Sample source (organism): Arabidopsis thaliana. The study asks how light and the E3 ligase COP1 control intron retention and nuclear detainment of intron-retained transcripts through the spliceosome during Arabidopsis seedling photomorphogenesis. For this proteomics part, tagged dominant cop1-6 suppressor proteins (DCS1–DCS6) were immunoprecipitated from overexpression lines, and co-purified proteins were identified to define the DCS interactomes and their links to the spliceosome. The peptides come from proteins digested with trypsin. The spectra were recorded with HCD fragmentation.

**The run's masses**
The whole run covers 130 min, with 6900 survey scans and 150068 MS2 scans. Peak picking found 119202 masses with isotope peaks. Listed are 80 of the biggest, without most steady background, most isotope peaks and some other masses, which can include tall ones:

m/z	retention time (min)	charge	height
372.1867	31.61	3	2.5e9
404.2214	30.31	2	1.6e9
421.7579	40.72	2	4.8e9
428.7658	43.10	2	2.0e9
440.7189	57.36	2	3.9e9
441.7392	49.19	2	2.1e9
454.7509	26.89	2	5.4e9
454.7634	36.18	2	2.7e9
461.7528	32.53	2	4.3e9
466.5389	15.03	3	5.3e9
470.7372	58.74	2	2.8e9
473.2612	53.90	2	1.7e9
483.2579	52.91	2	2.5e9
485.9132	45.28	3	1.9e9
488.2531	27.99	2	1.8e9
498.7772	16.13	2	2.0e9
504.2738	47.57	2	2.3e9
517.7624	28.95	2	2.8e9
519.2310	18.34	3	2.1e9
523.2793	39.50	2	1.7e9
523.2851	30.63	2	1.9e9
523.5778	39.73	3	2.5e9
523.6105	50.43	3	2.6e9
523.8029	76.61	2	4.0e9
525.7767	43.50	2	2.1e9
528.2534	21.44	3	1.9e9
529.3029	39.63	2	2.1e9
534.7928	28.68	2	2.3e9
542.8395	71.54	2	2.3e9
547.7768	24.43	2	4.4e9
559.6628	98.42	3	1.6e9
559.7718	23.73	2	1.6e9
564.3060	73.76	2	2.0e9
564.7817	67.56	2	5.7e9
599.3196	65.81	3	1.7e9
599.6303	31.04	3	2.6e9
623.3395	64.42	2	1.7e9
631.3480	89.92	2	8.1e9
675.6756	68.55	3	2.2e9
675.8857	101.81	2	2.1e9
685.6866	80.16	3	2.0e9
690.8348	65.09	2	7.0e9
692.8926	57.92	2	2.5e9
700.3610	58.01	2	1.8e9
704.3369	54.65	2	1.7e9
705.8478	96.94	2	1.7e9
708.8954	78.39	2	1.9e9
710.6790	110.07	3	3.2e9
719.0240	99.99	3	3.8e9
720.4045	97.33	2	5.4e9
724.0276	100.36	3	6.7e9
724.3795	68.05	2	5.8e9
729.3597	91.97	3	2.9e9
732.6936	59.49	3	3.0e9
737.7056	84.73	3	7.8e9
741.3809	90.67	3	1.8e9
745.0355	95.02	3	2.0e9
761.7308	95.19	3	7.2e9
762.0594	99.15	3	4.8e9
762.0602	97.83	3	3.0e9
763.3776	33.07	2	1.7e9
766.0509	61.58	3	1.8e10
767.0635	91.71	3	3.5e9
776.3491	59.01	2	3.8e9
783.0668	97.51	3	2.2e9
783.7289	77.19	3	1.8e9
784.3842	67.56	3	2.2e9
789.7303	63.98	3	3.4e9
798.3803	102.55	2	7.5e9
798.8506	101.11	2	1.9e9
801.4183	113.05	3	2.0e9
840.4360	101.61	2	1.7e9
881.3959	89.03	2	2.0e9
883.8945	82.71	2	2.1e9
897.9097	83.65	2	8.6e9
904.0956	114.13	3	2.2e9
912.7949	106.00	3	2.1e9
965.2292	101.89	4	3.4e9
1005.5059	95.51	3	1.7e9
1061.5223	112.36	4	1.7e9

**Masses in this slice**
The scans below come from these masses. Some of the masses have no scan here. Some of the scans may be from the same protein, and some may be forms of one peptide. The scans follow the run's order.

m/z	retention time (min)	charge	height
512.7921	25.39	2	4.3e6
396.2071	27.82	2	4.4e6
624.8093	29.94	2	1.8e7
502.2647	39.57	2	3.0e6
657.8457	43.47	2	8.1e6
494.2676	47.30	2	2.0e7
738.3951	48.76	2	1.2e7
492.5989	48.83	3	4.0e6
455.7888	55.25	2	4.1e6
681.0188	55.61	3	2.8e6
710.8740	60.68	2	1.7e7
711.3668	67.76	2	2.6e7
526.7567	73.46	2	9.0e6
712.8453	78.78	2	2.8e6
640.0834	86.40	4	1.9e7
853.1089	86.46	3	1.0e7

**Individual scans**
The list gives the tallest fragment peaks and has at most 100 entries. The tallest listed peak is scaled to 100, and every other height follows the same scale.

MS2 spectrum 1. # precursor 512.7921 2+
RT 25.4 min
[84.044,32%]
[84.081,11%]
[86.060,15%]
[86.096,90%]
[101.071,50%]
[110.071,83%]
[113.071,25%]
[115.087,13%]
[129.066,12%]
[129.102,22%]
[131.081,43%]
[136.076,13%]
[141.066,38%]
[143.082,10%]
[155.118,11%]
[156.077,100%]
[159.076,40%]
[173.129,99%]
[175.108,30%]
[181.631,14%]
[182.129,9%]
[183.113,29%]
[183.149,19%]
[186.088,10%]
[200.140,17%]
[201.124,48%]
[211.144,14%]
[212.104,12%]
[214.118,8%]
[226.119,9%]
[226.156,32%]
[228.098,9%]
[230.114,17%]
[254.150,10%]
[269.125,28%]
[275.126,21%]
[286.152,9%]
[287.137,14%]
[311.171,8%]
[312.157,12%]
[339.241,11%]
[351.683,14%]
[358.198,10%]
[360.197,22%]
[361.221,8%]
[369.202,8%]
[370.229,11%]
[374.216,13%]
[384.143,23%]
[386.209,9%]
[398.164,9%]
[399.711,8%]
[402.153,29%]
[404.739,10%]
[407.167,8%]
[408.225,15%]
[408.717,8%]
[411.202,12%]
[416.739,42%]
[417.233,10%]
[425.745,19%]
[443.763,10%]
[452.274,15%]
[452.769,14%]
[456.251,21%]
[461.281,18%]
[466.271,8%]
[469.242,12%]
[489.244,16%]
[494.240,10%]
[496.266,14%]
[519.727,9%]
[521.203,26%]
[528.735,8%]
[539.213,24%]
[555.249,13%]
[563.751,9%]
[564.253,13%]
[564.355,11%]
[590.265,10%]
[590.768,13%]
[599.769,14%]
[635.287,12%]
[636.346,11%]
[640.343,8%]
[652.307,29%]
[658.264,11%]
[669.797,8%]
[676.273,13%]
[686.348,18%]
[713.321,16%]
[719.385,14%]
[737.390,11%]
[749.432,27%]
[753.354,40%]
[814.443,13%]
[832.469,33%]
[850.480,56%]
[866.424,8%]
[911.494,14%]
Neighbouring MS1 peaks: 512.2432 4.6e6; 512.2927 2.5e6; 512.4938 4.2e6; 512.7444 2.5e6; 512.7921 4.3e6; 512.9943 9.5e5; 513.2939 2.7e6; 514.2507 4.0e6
Fragment annotation: y2 +VG = 175.108, y7 = 686.348, y8 +K = 814.443, y9 +P = 911.494, y9^2 = 456.251, b2 +LP = 211.144, b3 +K = 339.241, b5 +PQ = 564.355, b7 +GQ = 749.432, b8 +T = 850.480, b8^2 = 425.745, b8-H2O = 832.469, b8-H2O^2 = 416.739, b8-NH3^2 = 417.233, b9-H2O^2 = 466.271, a2 = 183.149, GQT-H2O internal = 269.125, GQT internal = 287.137, PQGQ internal = 411.202, PKPQGQ internal = 636.346, imm Q-NH3 = 84.044, imm K-NH3 = 84.081, imm L/I = 86.096, imm Q = 101.071
Interpretation: LPKPQGQTVG, 0.99
From: Protoporphyrinogen oxidase 1, chloroplastic (PPOX1, P55826)

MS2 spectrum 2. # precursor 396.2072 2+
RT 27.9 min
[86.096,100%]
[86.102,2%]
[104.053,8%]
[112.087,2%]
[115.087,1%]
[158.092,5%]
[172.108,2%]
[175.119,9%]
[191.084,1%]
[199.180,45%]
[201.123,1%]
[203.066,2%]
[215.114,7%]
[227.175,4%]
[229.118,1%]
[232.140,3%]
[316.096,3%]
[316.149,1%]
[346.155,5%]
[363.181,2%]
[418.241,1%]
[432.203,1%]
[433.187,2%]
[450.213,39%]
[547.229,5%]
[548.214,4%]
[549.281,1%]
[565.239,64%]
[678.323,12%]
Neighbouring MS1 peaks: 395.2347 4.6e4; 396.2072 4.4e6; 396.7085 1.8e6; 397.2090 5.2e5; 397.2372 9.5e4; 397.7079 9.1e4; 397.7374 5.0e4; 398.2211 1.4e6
Fragment annotation: y1 +R = 175.119, y2 +G = 232.140, y3 +M = 363.181, y4 +S = 450.213, y5 +D = 565.239, y6 +I = 678.323, b2 +LI = 227.175, y1-NH3 = 158.092, y2-NH3 = 215.114, y3-NH3 = 346.155, y4-H2O = 432.203, y4-NH3 = 433.187, y5-H2O = 547.229, y5-NH3 = 548.214, a2 = 199.180, ID-CO internal = 201.123, DS internal = 203.066, ID internal = 229.118, IDS internal = 316.149, imm L/I = 86.096, imm M = 104.053, imm R-NH3 = 112.087
Interpretation: LIDSMGR, 0.99
From: Pentatricopeptide repeat-containing protein At4g16390, chloroplastic (P67, Q8GWE0)

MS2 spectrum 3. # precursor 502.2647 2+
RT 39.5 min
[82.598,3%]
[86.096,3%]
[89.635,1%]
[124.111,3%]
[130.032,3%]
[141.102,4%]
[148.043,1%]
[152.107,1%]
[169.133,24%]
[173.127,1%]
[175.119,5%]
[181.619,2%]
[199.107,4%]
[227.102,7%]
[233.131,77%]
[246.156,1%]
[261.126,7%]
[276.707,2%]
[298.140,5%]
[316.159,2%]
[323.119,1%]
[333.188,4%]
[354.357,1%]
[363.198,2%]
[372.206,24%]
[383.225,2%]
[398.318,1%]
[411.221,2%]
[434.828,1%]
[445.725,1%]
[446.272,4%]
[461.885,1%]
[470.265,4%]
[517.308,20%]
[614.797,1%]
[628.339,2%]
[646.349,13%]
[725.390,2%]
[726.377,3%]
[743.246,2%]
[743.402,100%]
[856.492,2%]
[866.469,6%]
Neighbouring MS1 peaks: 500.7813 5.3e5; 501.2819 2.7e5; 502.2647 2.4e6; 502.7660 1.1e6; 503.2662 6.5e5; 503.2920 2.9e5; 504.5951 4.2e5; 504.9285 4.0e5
Fragment annotation: y1 +R = 175.119, y2 +A = 246.156, y3 +S = 333.188, y4 +I = 446.272, y5 +A = 517.308, y6 +E = 646.349, y7 +P = 743.402, y7^2 = 372.206, y8 +L = 856.492, b2 +M[Oxidation]L = 261.126, y3-NH3 = 316.159, y6-H2O = 628.339, y7-H2O = 725.390, y7-NH3 = 726.377, y7-H2O^2 = 363.198, a2 = 233.131, parent-CH4SO^2 = 470.265, PE-CO internal = 199.107, PE internal = 227.102, PEA internal = 298.140, LPEA internal = 411.221, imm L/I = 86.096
Interpretation: M[Oxidation]LPEAISAR, 0.99
From: Protoporphyrinogen oxidase 1, chloroplastic (PPOX1, P55826)

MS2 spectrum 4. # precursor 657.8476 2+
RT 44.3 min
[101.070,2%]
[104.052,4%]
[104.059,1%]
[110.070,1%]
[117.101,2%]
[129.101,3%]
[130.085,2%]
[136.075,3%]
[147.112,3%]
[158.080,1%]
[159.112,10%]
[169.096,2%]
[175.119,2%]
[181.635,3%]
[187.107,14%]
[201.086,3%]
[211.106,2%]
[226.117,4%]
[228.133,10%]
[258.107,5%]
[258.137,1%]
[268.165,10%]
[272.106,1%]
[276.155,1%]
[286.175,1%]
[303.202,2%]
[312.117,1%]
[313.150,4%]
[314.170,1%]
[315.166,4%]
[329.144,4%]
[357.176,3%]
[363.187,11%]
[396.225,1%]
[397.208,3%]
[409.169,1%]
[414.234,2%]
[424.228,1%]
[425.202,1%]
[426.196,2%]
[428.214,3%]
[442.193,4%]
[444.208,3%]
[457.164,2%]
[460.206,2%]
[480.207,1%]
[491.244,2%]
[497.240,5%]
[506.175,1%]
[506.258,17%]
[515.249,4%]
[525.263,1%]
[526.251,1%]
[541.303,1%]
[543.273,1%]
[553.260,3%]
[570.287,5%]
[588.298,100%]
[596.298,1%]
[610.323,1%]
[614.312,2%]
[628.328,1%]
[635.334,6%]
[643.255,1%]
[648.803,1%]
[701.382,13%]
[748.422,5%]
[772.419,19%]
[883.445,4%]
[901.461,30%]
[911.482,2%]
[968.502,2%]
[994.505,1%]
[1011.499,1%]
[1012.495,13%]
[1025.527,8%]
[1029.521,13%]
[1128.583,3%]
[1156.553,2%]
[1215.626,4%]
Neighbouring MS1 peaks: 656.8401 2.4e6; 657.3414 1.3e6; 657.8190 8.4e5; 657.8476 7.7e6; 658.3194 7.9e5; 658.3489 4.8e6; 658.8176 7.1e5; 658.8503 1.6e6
Fragment annotation: y1 +K = 147.112, y2 +E = 276.155, y3 +S = 363.187, y4 +Q = 491.244, y5 +P = 588.298, y6 +I = 701.382, y7 +A = 772.419, y8 +E = 901.461, y9 +Q = 1029.521, y10 +V = 1128.583, y11 +S = 1215.626, b2 +VS = 187.107, b3 +V = 286.175, b4 +Q = 414.234, b5 +E = 543.273, b6 +A = 614.312, y1-H2O = 129.101, y1-NH3 = 130.085, y5-H2O = 570.287, y8-H2O = 883.445, y9-H2O = 1011.499, y9-NH3 = 1012.495, y9-H2O^2 = 506.258, b2-H2O = 169.096, b3-H2O = 268.165, b4-H2O = 396.225, b4-NH3 = 397.208, b5-H2O = 525.263, b5-NH3 = 526.251, b6-H2O = 596.298, a2 = 159.112, EA internal = 201.086, PQ internal = 226.117, VQ internal = 228.133, QE internal = 258.107, PQS internal = 313.150, EAI internal = 314.170, SVQ internal = 315.166, QEA internal = 329.144, VQE internal = 357.176, VQEA internal = 428.214, PQSE internal = 442.193, SVQE internal = 444.208, imm Q = 101.070
Interpretation: VSVQEAIPQSEK, 0.99
From: Pentatricopeptide repeat-containing protein At4g16390, chloroplastic (P67, Q8GWE0)

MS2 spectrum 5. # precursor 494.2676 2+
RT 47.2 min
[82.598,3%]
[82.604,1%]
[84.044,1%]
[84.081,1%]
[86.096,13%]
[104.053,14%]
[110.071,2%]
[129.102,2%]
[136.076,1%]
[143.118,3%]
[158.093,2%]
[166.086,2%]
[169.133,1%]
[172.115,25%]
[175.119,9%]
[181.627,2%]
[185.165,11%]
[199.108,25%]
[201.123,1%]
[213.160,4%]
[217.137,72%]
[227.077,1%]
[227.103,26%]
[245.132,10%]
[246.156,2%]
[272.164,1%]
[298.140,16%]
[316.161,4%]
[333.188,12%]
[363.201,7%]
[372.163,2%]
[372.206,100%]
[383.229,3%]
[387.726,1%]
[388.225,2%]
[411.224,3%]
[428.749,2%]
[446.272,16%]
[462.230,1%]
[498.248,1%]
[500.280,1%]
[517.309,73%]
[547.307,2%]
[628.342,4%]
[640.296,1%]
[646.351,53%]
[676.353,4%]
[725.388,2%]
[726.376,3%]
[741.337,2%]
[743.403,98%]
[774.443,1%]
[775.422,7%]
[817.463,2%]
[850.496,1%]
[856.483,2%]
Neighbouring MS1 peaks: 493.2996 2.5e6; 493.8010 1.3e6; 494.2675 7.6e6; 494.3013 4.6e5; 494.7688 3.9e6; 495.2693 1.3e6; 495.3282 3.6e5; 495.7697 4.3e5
Compared with scan 3, the neutral mass is about 15.99 Da lighter. The peaks in common include that scan's y2, y3, y4, y5, y6, y7, y7^2 and y8. Shifted by that mass: scan 3's b2 to 245.132.
Fragment annotation: y1 +R = 175.119, y2 +A = 246.156, y3 +S = 333.188, y4 +I = 446.272, y5 +A = 517.309, y6 +E = 646.351, y7 +P = 743.403, y7^2 = 372.206, y8 +L = 856.483, y8^2 = 428.749, b2 +ML = 245.132, y1-NH3 = 158.093, y3-NH3 = 316.161, y5-NH3 = 500.280, y6-H2O = 628.342, y7-H2O = 725.388, y7-NH3 = 726.376, y7-H2O^2 = 363.201, a2 = 217.137, PE-CO internal = 199.108, IS internal = 201.123, PE internal = 227.103, PEA internal = 298.140, LPEA internal = 411.224, imm E-H2O = 84.044, imm L/I = 86.096, imm M = 104.053
Interpretation: MLPEAISAR, 0.99
From: Protoporphyrinogen oxidase 1, chloroplastic (PPOX1, P55826)

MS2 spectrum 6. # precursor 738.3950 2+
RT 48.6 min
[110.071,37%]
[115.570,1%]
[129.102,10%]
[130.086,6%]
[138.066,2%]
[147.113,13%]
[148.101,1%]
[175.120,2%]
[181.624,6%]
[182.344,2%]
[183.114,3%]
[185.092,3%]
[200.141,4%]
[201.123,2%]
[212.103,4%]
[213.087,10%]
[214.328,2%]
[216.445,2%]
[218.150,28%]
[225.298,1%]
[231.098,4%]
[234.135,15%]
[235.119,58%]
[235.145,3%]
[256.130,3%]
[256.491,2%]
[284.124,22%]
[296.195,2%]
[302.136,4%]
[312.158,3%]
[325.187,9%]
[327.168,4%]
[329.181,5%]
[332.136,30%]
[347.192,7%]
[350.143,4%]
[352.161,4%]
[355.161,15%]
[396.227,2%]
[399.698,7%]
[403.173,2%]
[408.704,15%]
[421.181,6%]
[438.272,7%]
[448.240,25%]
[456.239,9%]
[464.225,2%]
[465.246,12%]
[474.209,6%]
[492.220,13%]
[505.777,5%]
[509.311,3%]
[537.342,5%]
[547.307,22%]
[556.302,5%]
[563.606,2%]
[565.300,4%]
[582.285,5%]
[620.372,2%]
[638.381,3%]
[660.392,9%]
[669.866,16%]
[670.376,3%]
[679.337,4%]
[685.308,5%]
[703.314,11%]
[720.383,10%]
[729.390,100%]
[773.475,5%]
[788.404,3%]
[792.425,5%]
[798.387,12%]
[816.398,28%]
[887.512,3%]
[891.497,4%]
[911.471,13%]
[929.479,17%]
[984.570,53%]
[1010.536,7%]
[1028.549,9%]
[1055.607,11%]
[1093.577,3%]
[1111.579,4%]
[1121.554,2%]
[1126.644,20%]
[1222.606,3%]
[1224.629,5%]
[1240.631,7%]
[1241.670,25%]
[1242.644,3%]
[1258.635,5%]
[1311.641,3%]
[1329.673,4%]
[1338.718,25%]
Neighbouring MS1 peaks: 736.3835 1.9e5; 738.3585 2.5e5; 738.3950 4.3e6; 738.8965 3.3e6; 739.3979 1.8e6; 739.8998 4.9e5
Fragment annotation: y1 +K = 147.113, y2 +A = 218.150, y3 +E = 347.192, y4 +T = 448.240, y5 +V = 547.307, y6 +I = 660.392, y7 +L = 773.475, y8 +N = 887.512, y9 +P = 984.570, y10 +A = 1055.607, y11 +A = 1126.644, y12 +D = 1241.670, y13 +P = 1338.718, y13^2 = 669.866, b2 +HP = 235.119, b3 +D = 350.143, b4 +A = 421.181, b5 +A = 492.220, b7 +PN = 703.314, b7^2 = 352.161, b8 +L = 816.398, b8^2 = 408.704, b9 +I = 929.479, b9^2 = 465.246, b10 +V = 1028.549, b11^2 +T = 565.300, b12 +E = 1258.635, b13 +A = 1329.673, y1-H2O = 129.102, y1-NH3 = 130.086, y2-NH3 = 201.123, y3-H2O = 329.181, b3-H2O = 332.136, b4-H2O = 403.173, b5-H2O = 474.209, b7-H2O = 685.308, b8-H2O = 798.387, b8-H2O^2 = 399.698, b9-H2O = 911.471, b9-H2O^2 = 456.239, b10-H2O = 1010.536, b10-H2O^2 = 505.777, b11-H2O = 1111.579, b11-H2O^2 = 556.302, b12-H2O = 1240.631, a5 = 464.225, a8 = 788.404, parent-H2O^2 = 729.390, PD-CO internal = 185.092, PN internal = 212.103, PD internal = 213.087, TE internal = 231.098, PDA internal = 284.124, TEA internal = 302.136, PNL internal = 325.187, PDAA internal = 355.161, PNLI internal = 438.272, PNLIV internal = 537.342, imm H = 110.071
Interpretation: HPDAAPNLIVTEAK, 0.99
From: Protoporphyrinogen oxidase 1, chloroplastic (PPOX1, P55826)

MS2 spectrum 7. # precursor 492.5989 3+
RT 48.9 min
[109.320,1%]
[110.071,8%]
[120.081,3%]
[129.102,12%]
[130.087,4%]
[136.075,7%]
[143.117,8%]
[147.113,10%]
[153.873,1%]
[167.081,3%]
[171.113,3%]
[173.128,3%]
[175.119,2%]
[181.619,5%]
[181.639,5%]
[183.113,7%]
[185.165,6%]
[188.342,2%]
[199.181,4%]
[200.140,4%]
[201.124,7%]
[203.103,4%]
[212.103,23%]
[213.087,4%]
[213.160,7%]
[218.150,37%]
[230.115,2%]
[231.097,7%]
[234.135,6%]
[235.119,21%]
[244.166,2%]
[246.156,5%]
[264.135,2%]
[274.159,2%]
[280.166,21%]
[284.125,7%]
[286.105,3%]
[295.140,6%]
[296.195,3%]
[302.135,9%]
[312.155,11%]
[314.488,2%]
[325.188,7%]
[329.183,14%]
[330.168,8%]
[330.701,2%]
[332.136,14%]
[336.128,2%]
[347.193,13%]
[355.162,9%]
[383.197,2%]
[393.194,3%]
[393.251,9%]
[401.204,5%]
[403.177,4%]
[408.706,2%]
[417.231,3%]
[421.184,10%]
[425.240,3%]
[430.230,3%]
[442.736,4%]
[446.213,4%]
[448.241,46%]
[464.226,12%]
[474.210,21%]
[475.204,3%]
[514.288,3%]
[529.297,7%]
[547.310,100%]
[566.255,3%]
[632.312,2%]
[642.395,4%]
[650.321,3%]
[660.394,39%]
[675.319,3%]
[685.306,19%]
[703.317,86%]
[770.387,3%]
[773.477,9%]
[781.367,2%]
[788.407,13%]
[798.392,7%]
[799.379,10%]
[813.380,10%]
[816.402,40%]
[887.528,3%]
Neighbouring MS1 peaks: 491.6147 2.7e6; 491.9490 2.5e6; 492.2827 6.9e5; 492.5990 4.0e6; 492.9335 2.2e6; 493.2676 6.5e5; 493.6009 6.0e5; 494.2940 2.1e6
The same neutral mass as scan 6, in a different charge state and at about the same time. The peaks in common include that scan's y1, y2, y3, y4, y5, y6, y7 and y8.
Fragment annotation: y1 +K = 147.113, y2 +A = 218.150, y3 +E = 347.193, y4 +T = 448.241, y5 +V = 547.310, y5^2 = 274.159, y6 +I = 660.394, y6^2 = 330.701, y7 +L = 773.477, y8 +N = 887.528, b2 +HP = 235.119, b4 +DA = 421.184, b6^2 +AP = 295.140, b7 +N = 703.317, b8 +L = 816.402, b8^2 = 408.706, y1-H2O = 129.102, y1-NH3 = 130.087, y2-H2O = 200.140, y2-NH3 = 201.124, y3-H2O = 329.183, y3-NH3 = 330.168, y4-H2O = 430.230, y5-H2O = 529.297, b3-H2O = 332.136, b4-H2O = 403.177, b5-H2O = 474.210, b7-H2O = 685.306, b8-H2O = 798.392, b8-NH3 = 799.379, a7 = 675.319, a8 = 788.407, IV-CO internal = 185.165, TE-CO internal = 203.103, PN internal = 212.103, PD internal = 213.087, IV internal = 213.160, TE internal = 231.097, PDA internal = 284.125, TEA internal = 302.135, PNL internal = 325.188, PDAA internal = 355.162, VTEA internal = 401.204, PDAAPN internal = 566.255, imm H = 110.071
Interpretation: HPDAAPNLIVTEAK, 0.99
From: Protoporphyrinogen oxidase 1, chloroplastic (PPOX1, P55826)

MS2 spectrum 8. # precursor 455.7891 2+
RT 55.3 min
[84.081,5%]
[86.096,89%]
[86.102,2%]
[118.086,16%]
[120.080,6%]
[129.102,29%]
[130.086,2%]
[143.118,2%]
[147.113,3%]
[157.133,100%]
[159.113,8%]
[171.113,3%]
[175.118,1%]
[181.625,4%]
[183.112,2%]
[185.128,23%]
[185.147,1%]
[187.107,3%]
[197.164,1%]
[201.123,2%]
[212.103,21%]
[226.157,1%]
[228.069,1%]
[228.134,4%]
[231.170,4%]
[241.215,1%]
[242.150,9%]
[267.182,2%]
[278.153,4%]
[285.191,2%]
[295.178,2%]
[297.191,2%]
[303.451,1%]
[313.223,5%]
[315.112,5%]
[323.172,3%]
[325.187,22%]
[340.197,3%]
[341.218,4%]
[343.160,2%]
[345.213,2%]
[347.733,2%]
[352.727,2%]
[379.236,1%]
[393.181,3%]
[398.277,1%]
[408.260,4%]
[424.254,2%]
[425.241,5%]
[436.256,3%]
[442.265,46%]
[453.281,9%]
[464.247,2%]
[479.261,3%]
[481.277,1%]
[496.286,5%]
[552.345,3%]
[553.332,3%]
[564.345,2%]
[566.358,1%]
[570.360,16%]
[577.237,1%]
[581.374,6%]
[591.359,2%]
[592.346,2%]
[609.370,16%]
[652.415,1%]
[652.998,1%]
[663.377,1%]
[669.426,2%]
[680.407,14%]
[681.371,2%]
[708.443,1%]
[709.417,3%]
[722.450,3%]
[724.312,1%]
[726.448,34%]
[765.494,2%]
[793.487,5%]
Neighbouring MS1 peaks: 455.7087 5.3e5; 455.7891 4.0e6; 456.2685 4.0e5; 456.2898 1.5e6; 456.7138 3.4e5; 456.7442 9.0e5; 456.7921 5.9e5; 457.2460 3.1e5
Fragment annotation: y1 +V = 118.086, y2 +L = 231.170, y3 +N = 345.213, y4 +P = 442.265, y5 +K = 570.360, y6 +V = 669.426, y7 +G = 726.448, b2 +AL = 185.128, b3 +G = 242.150, b4 +V = 341.218, b7 +KPN = 680.407, b8 +L = 793.487, y4-H2O = 424.254, y4-NH3 = 425.241, y5-NH3 = 553.332, y7-NH3 = 709.417, b5-H2O^2 = 226.157, b7-NH3 = 663.377, a2 = 157.133, a4 = 313.223, a7 = 652.415, a8 = 765.494, LG-CO internal = 143.118, LG internal = 171.113, PN internal = 212.103, NL internal = 228.134, GVK internal = 285.191, PNL internal = 325.187, KPN internal = 340.197, LGVK internal = 398.277, KPNL internal = 453.281, imm K-NH3 = 84.081, imm L/I = 86.096
Interpretation: ALGVKPNLV, 0.99
From: Pentatricopeptide repeat-containing protein At4g16390, chloroplastic (P67, Q8GWE0)

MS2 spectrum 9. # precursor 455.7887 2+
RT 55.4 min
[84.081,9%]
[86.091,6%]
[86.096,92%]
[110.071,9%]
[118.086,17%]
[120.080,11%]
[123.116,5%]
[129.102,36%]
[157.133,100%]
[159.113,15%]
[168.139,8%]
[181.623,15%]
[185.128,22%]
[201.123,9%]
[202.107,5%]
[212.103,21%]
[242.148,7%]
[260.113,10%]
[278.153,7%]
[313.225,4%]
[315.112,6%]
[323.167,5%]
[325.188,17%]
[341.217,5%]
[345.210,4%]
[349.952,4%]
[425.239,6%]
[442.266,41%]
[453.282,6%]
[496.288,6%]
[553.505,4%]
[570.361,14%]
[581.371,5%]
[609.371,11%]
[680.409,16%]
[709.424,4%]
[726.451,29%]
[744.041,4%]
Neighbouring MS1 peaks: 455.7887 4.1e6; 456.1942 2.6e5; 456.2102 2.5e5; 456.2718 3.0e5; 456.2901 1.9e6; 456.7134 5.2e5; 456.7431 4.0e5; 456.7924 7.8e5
Same precursor as scan 8 and at about the same time. The peaks in common include that scan's b3, b4, b7, y1, y3, y4, y5 and y7.
Fragment annotation: y1 +V = 118.086, y3 +NL = 345.210, y4 +P = 442.266, y5 +K = 570.361, y7 +GV = 726.451, b2 +AL = 185.128, b3 +G = 242.148, b4 +V = 341.217, b7 +KPN = 680.409, y4-NH3 = 425.239, y7-NH3 = 709.424, a2 = 157.133, a4 = 313.225, PN internal = 212.103, PNL internal = 325.188, KPNL internal = 453.282, imm K-NH3 = 84.081, imm L/I = 86.096
Interpretation: ALGVKPNLV, 0.99
From: Pentatricopeptide repeat-containing protein At4g16390, chloroplastic (P67, Q8GWE0)

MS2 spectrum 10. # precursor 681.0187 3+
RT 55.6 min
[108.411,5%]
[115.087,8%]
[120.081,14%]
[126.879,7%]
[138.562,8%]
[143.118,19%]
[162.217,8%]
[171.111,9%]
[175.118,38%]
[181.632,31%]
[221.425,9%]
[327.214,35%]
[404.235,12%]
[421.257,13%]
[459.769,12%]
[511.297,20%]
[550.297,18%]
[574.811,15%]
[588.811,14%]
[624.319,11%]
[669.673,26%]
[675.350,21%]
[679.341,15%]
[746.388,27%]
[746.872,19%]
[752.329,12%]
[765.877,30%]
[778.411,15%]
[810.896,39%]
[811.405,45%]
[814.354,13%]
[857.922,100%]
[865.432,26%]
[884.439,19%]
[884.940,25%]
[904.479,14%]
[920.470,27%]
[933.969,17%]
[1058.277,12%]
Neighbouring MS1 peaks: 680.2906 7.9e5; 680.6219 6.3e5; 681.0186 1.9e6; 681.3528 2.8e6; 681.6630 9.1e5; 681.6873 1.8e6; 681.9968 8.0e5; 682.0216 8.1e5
Fragment annotation: y1 +R = 175.118, y3 +FV = 421.257, y4 +E = 550.297, y5 +E = 679.341, y6 +V = 778.411, y7 +S = 865.432, y13^2 = 765.877, y15^2 +PS = 857.922, y16^3 +R = 624.319, b2 +GI = 171.111, b3 +R = 327.214, b5 +PS = 511.297, b9^2 = 459.769, b11^2 +EE = 588.811, b14^2 +SVE = 746.388, b15^2 +E = 810.896, b16^2 +F = 884.439, b17^2 +V = 933.969, y3-NH3 = 404.235, a2 = 143.118, parent-NH3^3 = 675.350, imm F = 120.081, b15^2+i = 811.405, b16^2+i = 884.940
Interpretation: GIRPSPPGREESVEEFVR, 0.99
From: Protoporphyrinogen oxidase 1, chloroplastic (PPOX1, P55826)

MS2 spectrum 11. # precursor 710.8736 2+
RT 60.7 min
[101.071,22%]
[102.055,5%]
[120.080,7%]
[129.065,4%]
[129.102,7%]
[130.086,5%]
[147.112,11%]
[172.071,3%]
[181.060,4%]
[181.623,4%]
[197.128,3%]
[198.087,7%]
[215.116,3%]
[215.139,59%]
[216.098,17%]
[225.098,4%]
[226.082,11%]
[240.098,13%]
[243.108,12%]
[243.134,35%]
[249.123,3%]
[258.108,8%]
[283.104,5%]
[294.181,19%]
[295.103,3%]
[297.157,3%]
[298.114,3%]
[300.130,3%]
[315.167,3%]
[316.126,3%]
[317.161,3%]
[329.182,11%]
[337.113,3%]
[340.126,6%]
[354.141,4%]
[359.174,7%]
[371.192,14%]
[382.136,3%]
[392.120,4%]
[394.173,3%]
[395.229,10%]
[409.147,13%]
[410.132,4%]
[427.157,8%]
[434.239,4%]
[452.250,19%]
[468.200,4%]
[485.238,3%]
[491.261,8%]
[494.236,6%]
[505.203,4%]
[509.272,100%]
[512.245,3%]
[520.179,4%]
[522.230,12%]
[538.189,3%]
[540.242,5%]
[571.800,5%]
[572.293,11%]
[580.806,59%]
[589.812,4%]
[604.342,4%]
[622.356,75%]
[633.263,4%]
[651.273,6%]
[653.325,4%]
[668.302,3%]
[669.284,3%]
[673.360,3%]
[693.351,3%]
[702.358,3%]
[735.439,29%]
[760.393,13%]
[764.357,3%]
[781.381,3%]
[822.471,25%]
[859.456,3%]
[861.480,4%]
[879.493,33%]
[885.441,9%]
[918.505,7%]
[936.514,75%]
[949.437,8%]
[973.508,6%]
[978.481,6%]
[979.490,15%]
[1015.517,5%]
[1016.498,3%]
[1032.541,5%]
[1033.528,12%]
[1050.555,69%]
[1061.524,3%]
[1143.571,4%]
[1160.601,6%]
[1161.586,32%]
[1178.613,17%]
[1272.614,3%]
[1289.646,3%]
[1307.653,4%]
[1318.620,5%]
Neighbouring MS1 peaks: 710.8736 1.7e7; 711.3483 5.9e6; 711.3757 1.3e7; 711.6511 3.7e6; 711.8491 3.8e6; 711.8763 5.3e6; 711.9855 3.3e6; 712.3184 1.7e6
Fragment annotation: y1 +K = 147.112, y2 +F = 294.181, y3 +T = 395.229, y4 +G = 452.250, y5 +G = 509.272, y6 +I = 622.356, y7 +I = 735.439, y8 +S = 822.471, y9 +G = 879.493, y10 +G = 936.514, y11 +N = 1050.555, y12 +Q = 1178.613, y12^2 = 589.812, y13 +E = 1307.653, b2 +LE = 243.134, b3 +Q = 371.192, b4 +N = 485.238, y1-H2O = 129.102, y1-NH3 = 130.086, y4-H2O = 434.239, y5-H2O = 491.261, y6-H2O = 604.342, y9-H2O = 861.480, y10-H2O = 918.505, y11-H2O = 1032.541, y11-NH3 = 1033.528, y12-H2O = 1160.601, y12-NH3 = 1161.586, y12-H2O^2 = 580.806, y13-H2O = 1289.646, b7-H2O = 668.302, b7-NH3 = 669.284, b8-H2O = 781.381, a2 = 215.139, parent-NH3^2 = 702.358, NG internal = 172.071, GGT-H2O internal = 198.087, QN-CO internal = 215.116, GGT internal = 216.098, EQ-H2O internal = 240.098, QN internal = 243.108, TF internal = 249.123, EQ internal = 258.108, QNG internal = 300.130, GGSI internal = 315.167, NGGS internal = 316.126, IGGT internal = 329.182, imm Q = 101.071, imm E = 102.055, imm F = 120.080
Interpretation: LEQNGGSIIGGTFK, 0.99
From: Protoporphyrinogen oxidase 1, chloroplastic (PPOX1, P55826)

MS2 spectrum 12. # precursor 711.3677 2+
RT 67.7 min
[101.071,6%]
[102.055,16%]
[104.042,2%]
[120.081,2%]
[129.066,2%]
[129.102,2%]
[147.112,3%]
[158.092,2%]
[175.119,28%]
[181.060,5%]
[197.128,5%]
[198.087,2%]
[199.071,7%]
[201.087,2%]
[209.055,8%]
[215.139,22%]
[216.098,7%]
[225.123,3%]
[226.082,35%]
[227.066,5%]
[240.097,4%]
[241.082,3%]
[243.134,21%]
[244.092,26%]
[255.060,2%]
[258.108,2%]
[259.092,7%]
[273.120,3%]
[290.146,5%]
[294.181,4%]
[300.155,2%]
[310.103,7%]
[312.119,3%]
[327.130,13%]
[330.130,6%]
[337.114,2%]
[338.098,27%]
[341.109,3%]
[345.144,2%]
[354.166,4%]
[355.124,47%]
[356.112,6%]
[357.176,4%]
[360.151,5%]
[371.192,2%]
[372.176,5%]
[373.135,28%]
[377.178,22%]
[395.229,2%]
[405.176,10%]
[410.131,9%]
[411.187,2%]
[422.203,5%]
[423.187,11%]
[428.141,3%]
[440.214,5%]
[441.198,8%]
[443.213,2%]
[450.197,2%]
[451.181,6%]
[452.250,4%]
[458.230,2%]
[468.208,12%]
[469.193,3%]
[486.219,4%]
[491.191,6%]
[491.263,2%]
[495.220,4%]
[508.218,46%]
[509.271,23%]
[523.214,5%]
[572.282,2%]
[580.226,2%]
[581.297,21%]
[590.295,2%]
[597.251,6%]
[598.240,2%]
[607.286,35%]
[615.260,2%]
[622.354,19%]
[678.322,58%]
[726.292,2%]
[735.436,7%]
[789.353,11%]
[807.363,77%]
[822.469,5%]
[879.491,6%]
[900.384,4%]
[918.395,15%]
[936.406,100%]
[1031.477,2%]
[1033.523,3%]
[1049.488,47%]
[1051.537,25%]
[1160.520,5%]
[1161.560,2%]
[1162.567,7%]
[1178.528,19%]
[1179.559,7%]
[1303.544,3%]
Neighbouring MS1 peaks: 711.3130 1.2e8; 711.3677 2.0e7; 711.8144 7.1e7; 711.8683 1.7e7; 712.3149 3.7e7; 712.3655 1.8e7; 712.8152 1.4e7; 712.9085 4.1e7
Against scan 11, the neutral mass is about 0.99 Da heavier. Recurring here: that scan's y2, y3, y4, y5, y6, y7, y8 and y9. Moved by the same mass: scan 11's b4 to 486.219, y11 to 1051.537.
Fragment annotation: y1 +K = 147.112, y2 +F = 294.181, y3 +T = 395.229, y4 +G = 452.250, y5 +G = 509.271, y6 +I = 622.354, y7 +I = 735.436, y8 +S = 822.469, y9 +G = 879.491, y11 +N[Deamidated]G = 1051.537, b2 +LE = 243.134, b3 +Q = 371.192, b4 +N[Deamidated] = 486.219, y1-H2O = 129.102, y5-H2O = 491.263, y11-H2O = 1033.523, y12-NH3 = 1162.567, y12-H2O^2 = 581.297, b2-H2O = 225.123, b3-NH3 = 354.166, b4-H2O = 468.208, b4-NH3 = 469.193, a2 = 215.139, imm Q = 101.071, imm E = 102.055, imm F = 120.081
Interpretation: LEQN[Deamidated]GGSIIGGTFK, 0.99
From: Protoporphyrinogen oxidase 1, chloroplastic (PPOX1, P55826)

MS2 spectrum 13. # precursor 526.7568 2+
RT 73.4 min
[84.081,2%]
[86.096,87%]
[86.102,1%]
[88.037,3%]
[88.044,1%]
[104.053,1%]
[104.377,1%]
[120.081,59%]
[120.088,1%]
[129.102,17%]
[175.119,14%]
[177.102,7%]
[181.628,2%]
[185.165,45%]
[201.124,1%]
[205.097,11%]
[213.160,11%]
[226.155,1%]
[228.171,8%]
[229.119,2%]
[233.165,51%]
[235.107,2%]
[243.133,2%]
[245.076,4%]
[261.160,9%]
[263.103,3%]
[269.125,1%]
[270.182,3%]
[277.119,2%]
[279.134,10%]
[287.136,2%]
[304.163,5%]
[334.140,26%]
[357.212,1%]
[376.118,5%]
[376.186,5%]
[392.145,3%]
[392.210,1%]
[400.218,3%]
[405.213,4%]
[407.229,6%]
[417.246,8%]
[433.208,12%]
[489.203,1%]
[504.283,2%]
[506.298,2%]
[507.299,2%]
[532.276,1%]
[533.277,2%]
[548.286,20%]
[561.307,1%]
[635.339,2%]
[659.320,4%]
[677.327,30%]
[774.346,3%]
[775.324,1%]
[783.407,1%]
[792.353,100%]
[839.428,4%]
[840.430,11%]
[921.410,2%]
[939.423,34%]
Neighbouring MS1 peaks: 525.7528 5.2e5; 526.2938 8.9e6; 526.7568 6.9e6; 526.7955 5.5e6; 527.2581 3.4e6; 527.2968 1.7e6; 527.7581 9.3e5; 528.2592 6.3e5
Fragment annotation: y1 +R = 175.119, y2 +E = 304.163, y3 +L = 417.246, y4 +M = 548.286, y5 +E = 677.327, y6 +D = 792.353, y7 +F = 939.423, b2 +LF = 261.160, b3 +D = 376.186, y2-NH3 = 287.136, y3-NH3 = 400.218, y5-H2O = 659.320, y6-H2O = 774.346, y6-NH3 = 775.324, y7-H2O = 921.410, a2 = 233.165, FD-CO internal = 235.107, LE internal = 243.133, DE internal = 245.076, FD internal = 263.103, DEM internal = 376.118, FDE internal = 392.145, DEML internal = 489.203, imm L/I = 86.096, imm M = 104.053, imm F = 120.081
Interpretation: LFDEMLER, 0.99
From: Pentatricopeptide repeat-containing protein At4g16390, chloroplastic (P67, Q8GWE0)

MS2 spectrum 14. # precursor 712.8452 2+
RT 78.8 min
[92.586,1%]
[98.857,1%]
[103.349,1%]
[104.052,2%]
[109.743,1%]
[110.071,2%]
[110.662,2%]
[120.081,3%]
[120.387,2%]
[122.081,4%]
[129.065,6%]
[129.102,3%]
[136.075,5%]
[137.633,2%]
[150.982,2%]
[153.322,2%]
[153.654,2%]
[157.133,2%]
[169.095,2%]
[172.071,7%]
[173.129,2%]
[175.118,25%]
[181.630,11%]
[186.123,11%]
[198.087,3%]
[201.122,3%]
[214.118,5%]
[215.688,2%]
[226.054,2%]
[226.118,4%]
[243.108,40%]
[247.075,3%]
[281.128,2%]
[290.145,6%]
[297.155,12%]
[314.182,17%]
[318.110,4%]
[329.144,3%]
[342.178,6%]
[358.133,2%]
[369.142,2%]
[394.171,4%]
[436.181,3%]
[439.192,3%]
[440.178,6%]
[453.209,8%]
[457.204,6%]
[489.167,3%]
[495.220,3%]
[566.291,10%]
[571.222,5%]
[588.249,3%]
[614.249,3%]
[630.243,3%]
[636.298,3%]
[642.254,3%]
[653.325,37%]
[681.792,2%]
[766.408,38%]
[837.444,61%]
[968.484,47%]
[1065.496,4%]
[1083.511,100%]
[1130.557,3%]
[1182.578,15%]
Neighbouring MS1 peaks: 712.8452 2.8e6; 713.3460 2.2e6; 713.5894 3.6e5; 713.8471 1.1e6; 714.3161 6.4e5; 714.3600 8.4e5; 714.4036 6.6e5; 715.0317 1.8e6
Fragment annotation: y1 +R = 175.118, y2 +D = 290.145, y3 +Y = 453.209, y4 +L = 566.291, y5 +S = 653.325, y6 +L = 766.408, y7 +A = 837.444, y8 +M = 968.484, y9 +D = 1083.511, y10 +V = 1182.578, b2 +AG = 129.065, b3 +N = 243.108, b4 +V = 342.178, b5 +D = 457.204, b6 +M = 588.249, y3-NH3 = 436.181, y5-NH3 = 636.298, y9-H2O = 1065.496, b5-H2O = 439.192, b5-NH3 = 440.178, b6-NH3 = 571.222, b7-NH3 = 642.254, a4 = 314.182, GN internal = 172.071, LS-CO internal = 173.129, NV-CO internal = 186.123, LS internal = 201.122, NV internal = 214.118, DM internal = 247.075, DMA internal = 318.110, NVD internal = 329.144, imm M = 104.052, imm Y = 136.075
Interpretation: AGNVDMALSLYDR, 0.99
From: Pentatricopeptide repeat-containing protein At4g16390, chloroplastic (P67, Q8GWE0)

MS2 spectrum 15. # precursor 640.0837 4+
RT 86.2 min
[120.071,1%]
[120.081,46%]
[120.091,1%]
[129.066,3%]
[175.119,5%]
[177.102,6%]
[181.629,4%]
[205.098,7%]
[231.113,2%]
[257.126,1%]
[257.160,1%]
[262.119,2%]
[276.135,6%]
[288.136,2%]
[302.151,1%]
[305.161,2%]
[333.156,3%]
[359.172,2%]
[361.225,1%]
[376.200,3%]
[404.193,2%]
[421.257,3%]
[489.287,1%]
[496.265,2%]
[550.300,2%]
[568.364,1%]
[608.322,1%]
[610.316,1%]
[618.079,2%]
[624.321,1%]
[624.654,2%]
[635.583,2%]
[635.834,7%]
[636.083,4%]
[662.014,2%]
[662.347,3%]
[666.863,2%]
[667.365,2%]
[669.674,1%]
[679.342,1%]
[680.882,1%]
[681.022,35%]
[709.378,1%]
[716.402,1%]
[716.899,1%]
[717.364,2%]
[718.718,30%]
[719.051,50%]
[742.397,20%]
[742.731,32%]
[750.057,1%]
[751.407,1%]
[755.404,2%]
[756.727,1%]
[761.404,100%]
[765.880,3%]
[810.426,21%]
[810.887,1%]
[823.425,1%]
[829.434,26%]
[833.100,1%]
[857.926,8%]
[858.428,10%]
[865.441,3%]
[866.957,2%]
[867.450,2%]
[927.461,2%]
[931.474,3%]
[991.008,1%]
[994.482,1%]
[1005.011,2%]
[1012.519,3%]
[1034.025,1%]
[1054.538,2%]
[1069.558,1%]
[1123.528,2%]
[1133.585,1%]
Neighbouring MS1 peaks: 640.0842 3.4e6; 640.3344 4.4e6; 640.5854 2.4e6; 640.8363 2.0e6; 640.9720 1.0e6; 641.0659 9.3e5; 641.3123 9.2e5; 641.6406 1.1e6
Against scan 10, the neutral mass is about 516.27 Da heavier. Shared peaks include scan 10's y1, y3, y4, y5, y7, y13^2, y15^2 and y16^3.
Fragment annotation: y1 +R = 175.119, y3 +FV = 421.257, y4 +E = 550.300, y5 +E = 679.342, y7 +SV = 865.441, y8 +E = 994.482, y9 +E = 1123.528, y12^2 +PGR = 717.364, y13^2 +P = 765.880, y15^2 +PS = 857.926, y16^3 +R = 624.321, y17^3 +I = 662.014, y18^3 +G = 681.022, y19^3 +L = 718.718, y20^3 +A = 742.397, y21^3 +G = 761.404, y22^3 +F = 810.426, y23^3 +G = 829.434, b2 +AG = 129.066, b3 +F = 276.135, b4 +G = 333.156, b5 +A = 404.193, y2-NH3 = 257.160, y16-NH3^2 = 927.461, y18-NH3^2 = 1012.519, b19-NH3^2 = 931.474, a4 = 305.161, a5 = 376.200, parent-H2O^4 = 635.583, parent-NH3^4 = 635.834, GF-CO internal = 177.102, GF internal = 205.098, GFG internal = 262.119, imm F = 120.081, y16^3+i = 624.654, parent-NH3^4+i = 636.083, y17^3+i = 662.347, y19^3+i = 719.051, y20^3+i = 742.731, y15^2+i = 858.428
Interpretation: AGFGALGIRPSPPGREESVEEFVR, 0.99
From: Protoporphyrinogen oxidase 1, chloroplastic (PPOX1, P55826)

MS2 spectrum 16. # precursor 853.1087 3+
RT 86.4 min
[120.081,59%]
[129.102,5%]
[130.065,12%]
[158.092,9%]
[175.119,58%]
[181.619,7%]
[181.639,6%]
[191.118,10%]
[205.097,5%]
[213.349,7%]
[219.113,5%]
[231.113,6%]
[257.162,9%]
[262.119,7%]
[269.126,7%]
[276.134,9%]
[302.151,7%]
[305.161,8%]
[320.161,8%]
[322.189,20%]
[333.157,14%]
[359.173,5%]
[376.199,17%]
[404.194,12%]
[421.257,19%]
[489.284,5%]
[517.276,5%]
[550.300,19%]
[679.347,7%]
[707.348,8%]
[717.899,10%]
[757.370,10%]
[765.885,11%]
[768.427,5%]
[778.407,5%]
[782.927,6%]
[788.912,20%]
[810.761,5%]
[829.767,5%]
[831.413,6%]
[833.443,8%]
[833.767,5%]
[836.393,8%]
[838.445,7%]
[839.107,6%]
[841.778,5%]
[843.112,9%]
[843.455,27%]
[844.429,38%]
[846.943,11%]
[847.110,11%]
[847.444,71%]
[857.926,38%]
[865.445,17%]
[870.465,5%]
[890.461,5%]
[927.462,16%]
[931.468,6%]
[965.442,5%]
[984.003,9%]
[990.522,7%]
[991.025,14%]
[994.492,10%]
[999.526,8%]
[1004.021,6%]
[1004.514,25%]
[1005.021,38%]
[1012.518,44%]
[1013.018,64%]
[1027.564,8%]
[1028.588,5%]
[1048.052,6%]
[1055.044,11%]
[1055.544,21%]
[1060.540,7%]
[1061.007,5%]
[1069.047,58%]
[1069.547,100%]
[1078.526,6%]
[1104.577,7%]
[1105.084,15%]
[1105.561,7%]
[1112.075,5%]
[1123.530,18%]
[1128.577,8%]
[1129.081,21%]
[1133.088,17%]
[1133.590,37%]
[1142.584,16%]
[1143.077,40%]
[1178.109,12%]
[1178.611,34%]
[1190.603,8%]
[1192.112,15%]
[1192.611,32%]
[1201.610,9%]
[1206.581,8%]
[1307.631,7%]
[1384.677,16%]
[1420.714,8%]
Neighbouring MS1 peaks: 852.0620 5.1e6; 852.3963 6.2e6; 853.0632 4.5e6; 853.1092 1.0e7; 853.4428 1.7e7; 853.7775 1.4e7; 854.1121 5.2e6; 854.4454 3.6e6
Same neutral mass as scan 15, in a different charge state and at about the same time. Shared peaks include scan 15's y3, y4, y5, y7, y8, y9, y13^2 and y15^2.
Fragment annotation: y1 +R = 175.119, y3 +FV = 421.257, y4 +E = 550.300, y5 +E = 679.347, y6 +V = 778.407, y7 +S = 865.445, y8 +E = 994.492, y9 +E = 1123.530, y13^2 = 765.885, y15^2 +PS = 857.926, b3 +AGF = 276.134, b4 +G = 333.157, b5 +A = 404.194, b6 +L = 517.276, b11 = 1027.564, b15^2 = 717.899, b17^2 +EE = 846.943, b18^2 +S = 890.461, b20^2 +VE = 1004.514, b21^2 +E = 1069.047, b22^2 +F = 1142.584, b23^2 +V = 1192.112, y1-NH3 = 158.092, y2-NH3 = 257.162, y13-NH3^2 = 757.370, y16-NH3^2 = 927.462, y17-NH3^2 = 984.003, y18-NH3^2 = 1012.518, y20-NH3^2 = 1104.577, y21-NH3^2 = 1133.088, b17-NH3^2 = 838.445, b19-NH3^2 = 931.468, b21-NH3^2 = 1060.540, a4 = 305.161, a5 = 376.199, a6 = 489.284, parent-H2O^3 = 847.110, parent-NH3^3 = 847.444, GF internal = 205.097, GFG internal = 262.119, imm F = 120.081, b20^2+i = 1005.021, y18-NH3^2+i = 1013.018, b21^2+i = 1069.547, y20-NH3^2+i = 1105.084, y21-NH3^2+i = 1133.590, b22^2+i = 1143.077, b23^2+i = 1192.611
Interpretation: AGFGALGIRPSPPGREESVEEFVR, 0.99
From: Protoporphyrinogen oxidase 1, chloroplastic (PPOX1, P55826)

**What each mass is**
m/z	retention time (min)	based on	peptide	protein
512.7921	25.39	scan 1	LPKPQGQTVG	PPOX1
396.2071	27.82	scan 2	LIDSMGR	P67
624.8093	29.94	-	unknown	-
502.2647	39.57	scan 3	M[Oxidation]LPEAISAR	PPOX1
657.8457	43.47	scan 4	VSVQEAIPQSEK	P67
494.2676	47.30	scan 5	MLPEAISAR	PPOX1
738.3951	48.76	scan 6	HPDAAPNLIVTEAK	PPOX1
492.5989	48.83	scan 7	HPDAAPNLIVTEAK	PPOX1
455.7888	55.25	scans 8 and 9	ALGVKPNLV	P67
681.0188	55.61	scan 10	GIRPSPPGREESVEEFVR	PPOX1
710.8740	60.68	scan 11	LEQNGGSIIGGTFK	PPOX1
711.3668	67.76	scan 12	LEQN[Deamidated]GGSIIGGTFK	PPOX1
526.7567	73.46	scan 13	LFDEMLER	P67
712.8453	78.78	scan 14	AGNVDMALSLYDR	P67
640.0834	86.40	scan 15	AGFGALGIRPSPPGREESVEEFVR	PPOX1
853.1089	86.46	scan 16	AGFGALGIRPSPPGREESVEEFVR	PPOX1

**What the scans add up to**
- Scans 1, 3, 5, 6, 7, 10, 11, 12, 15 and 16: 6 peptides of Protoporphyrinogen oxidase 1, chloroplastic (PPOX1, P55826). These scans cover residues 79-92, 176-199, 238-251, 268-277 and 285-293 of its 537 residues.
- Scans 2, 4, 8, 9, 13 and 14: 5 peptides of Pentatricopeptide repeat-containing protein At4g16390, chloroplastic (P67, Q8GWE0). These scans cover residues 57-68, 197-204, 258-270, 308-316 and 321-327 of its 702 residues.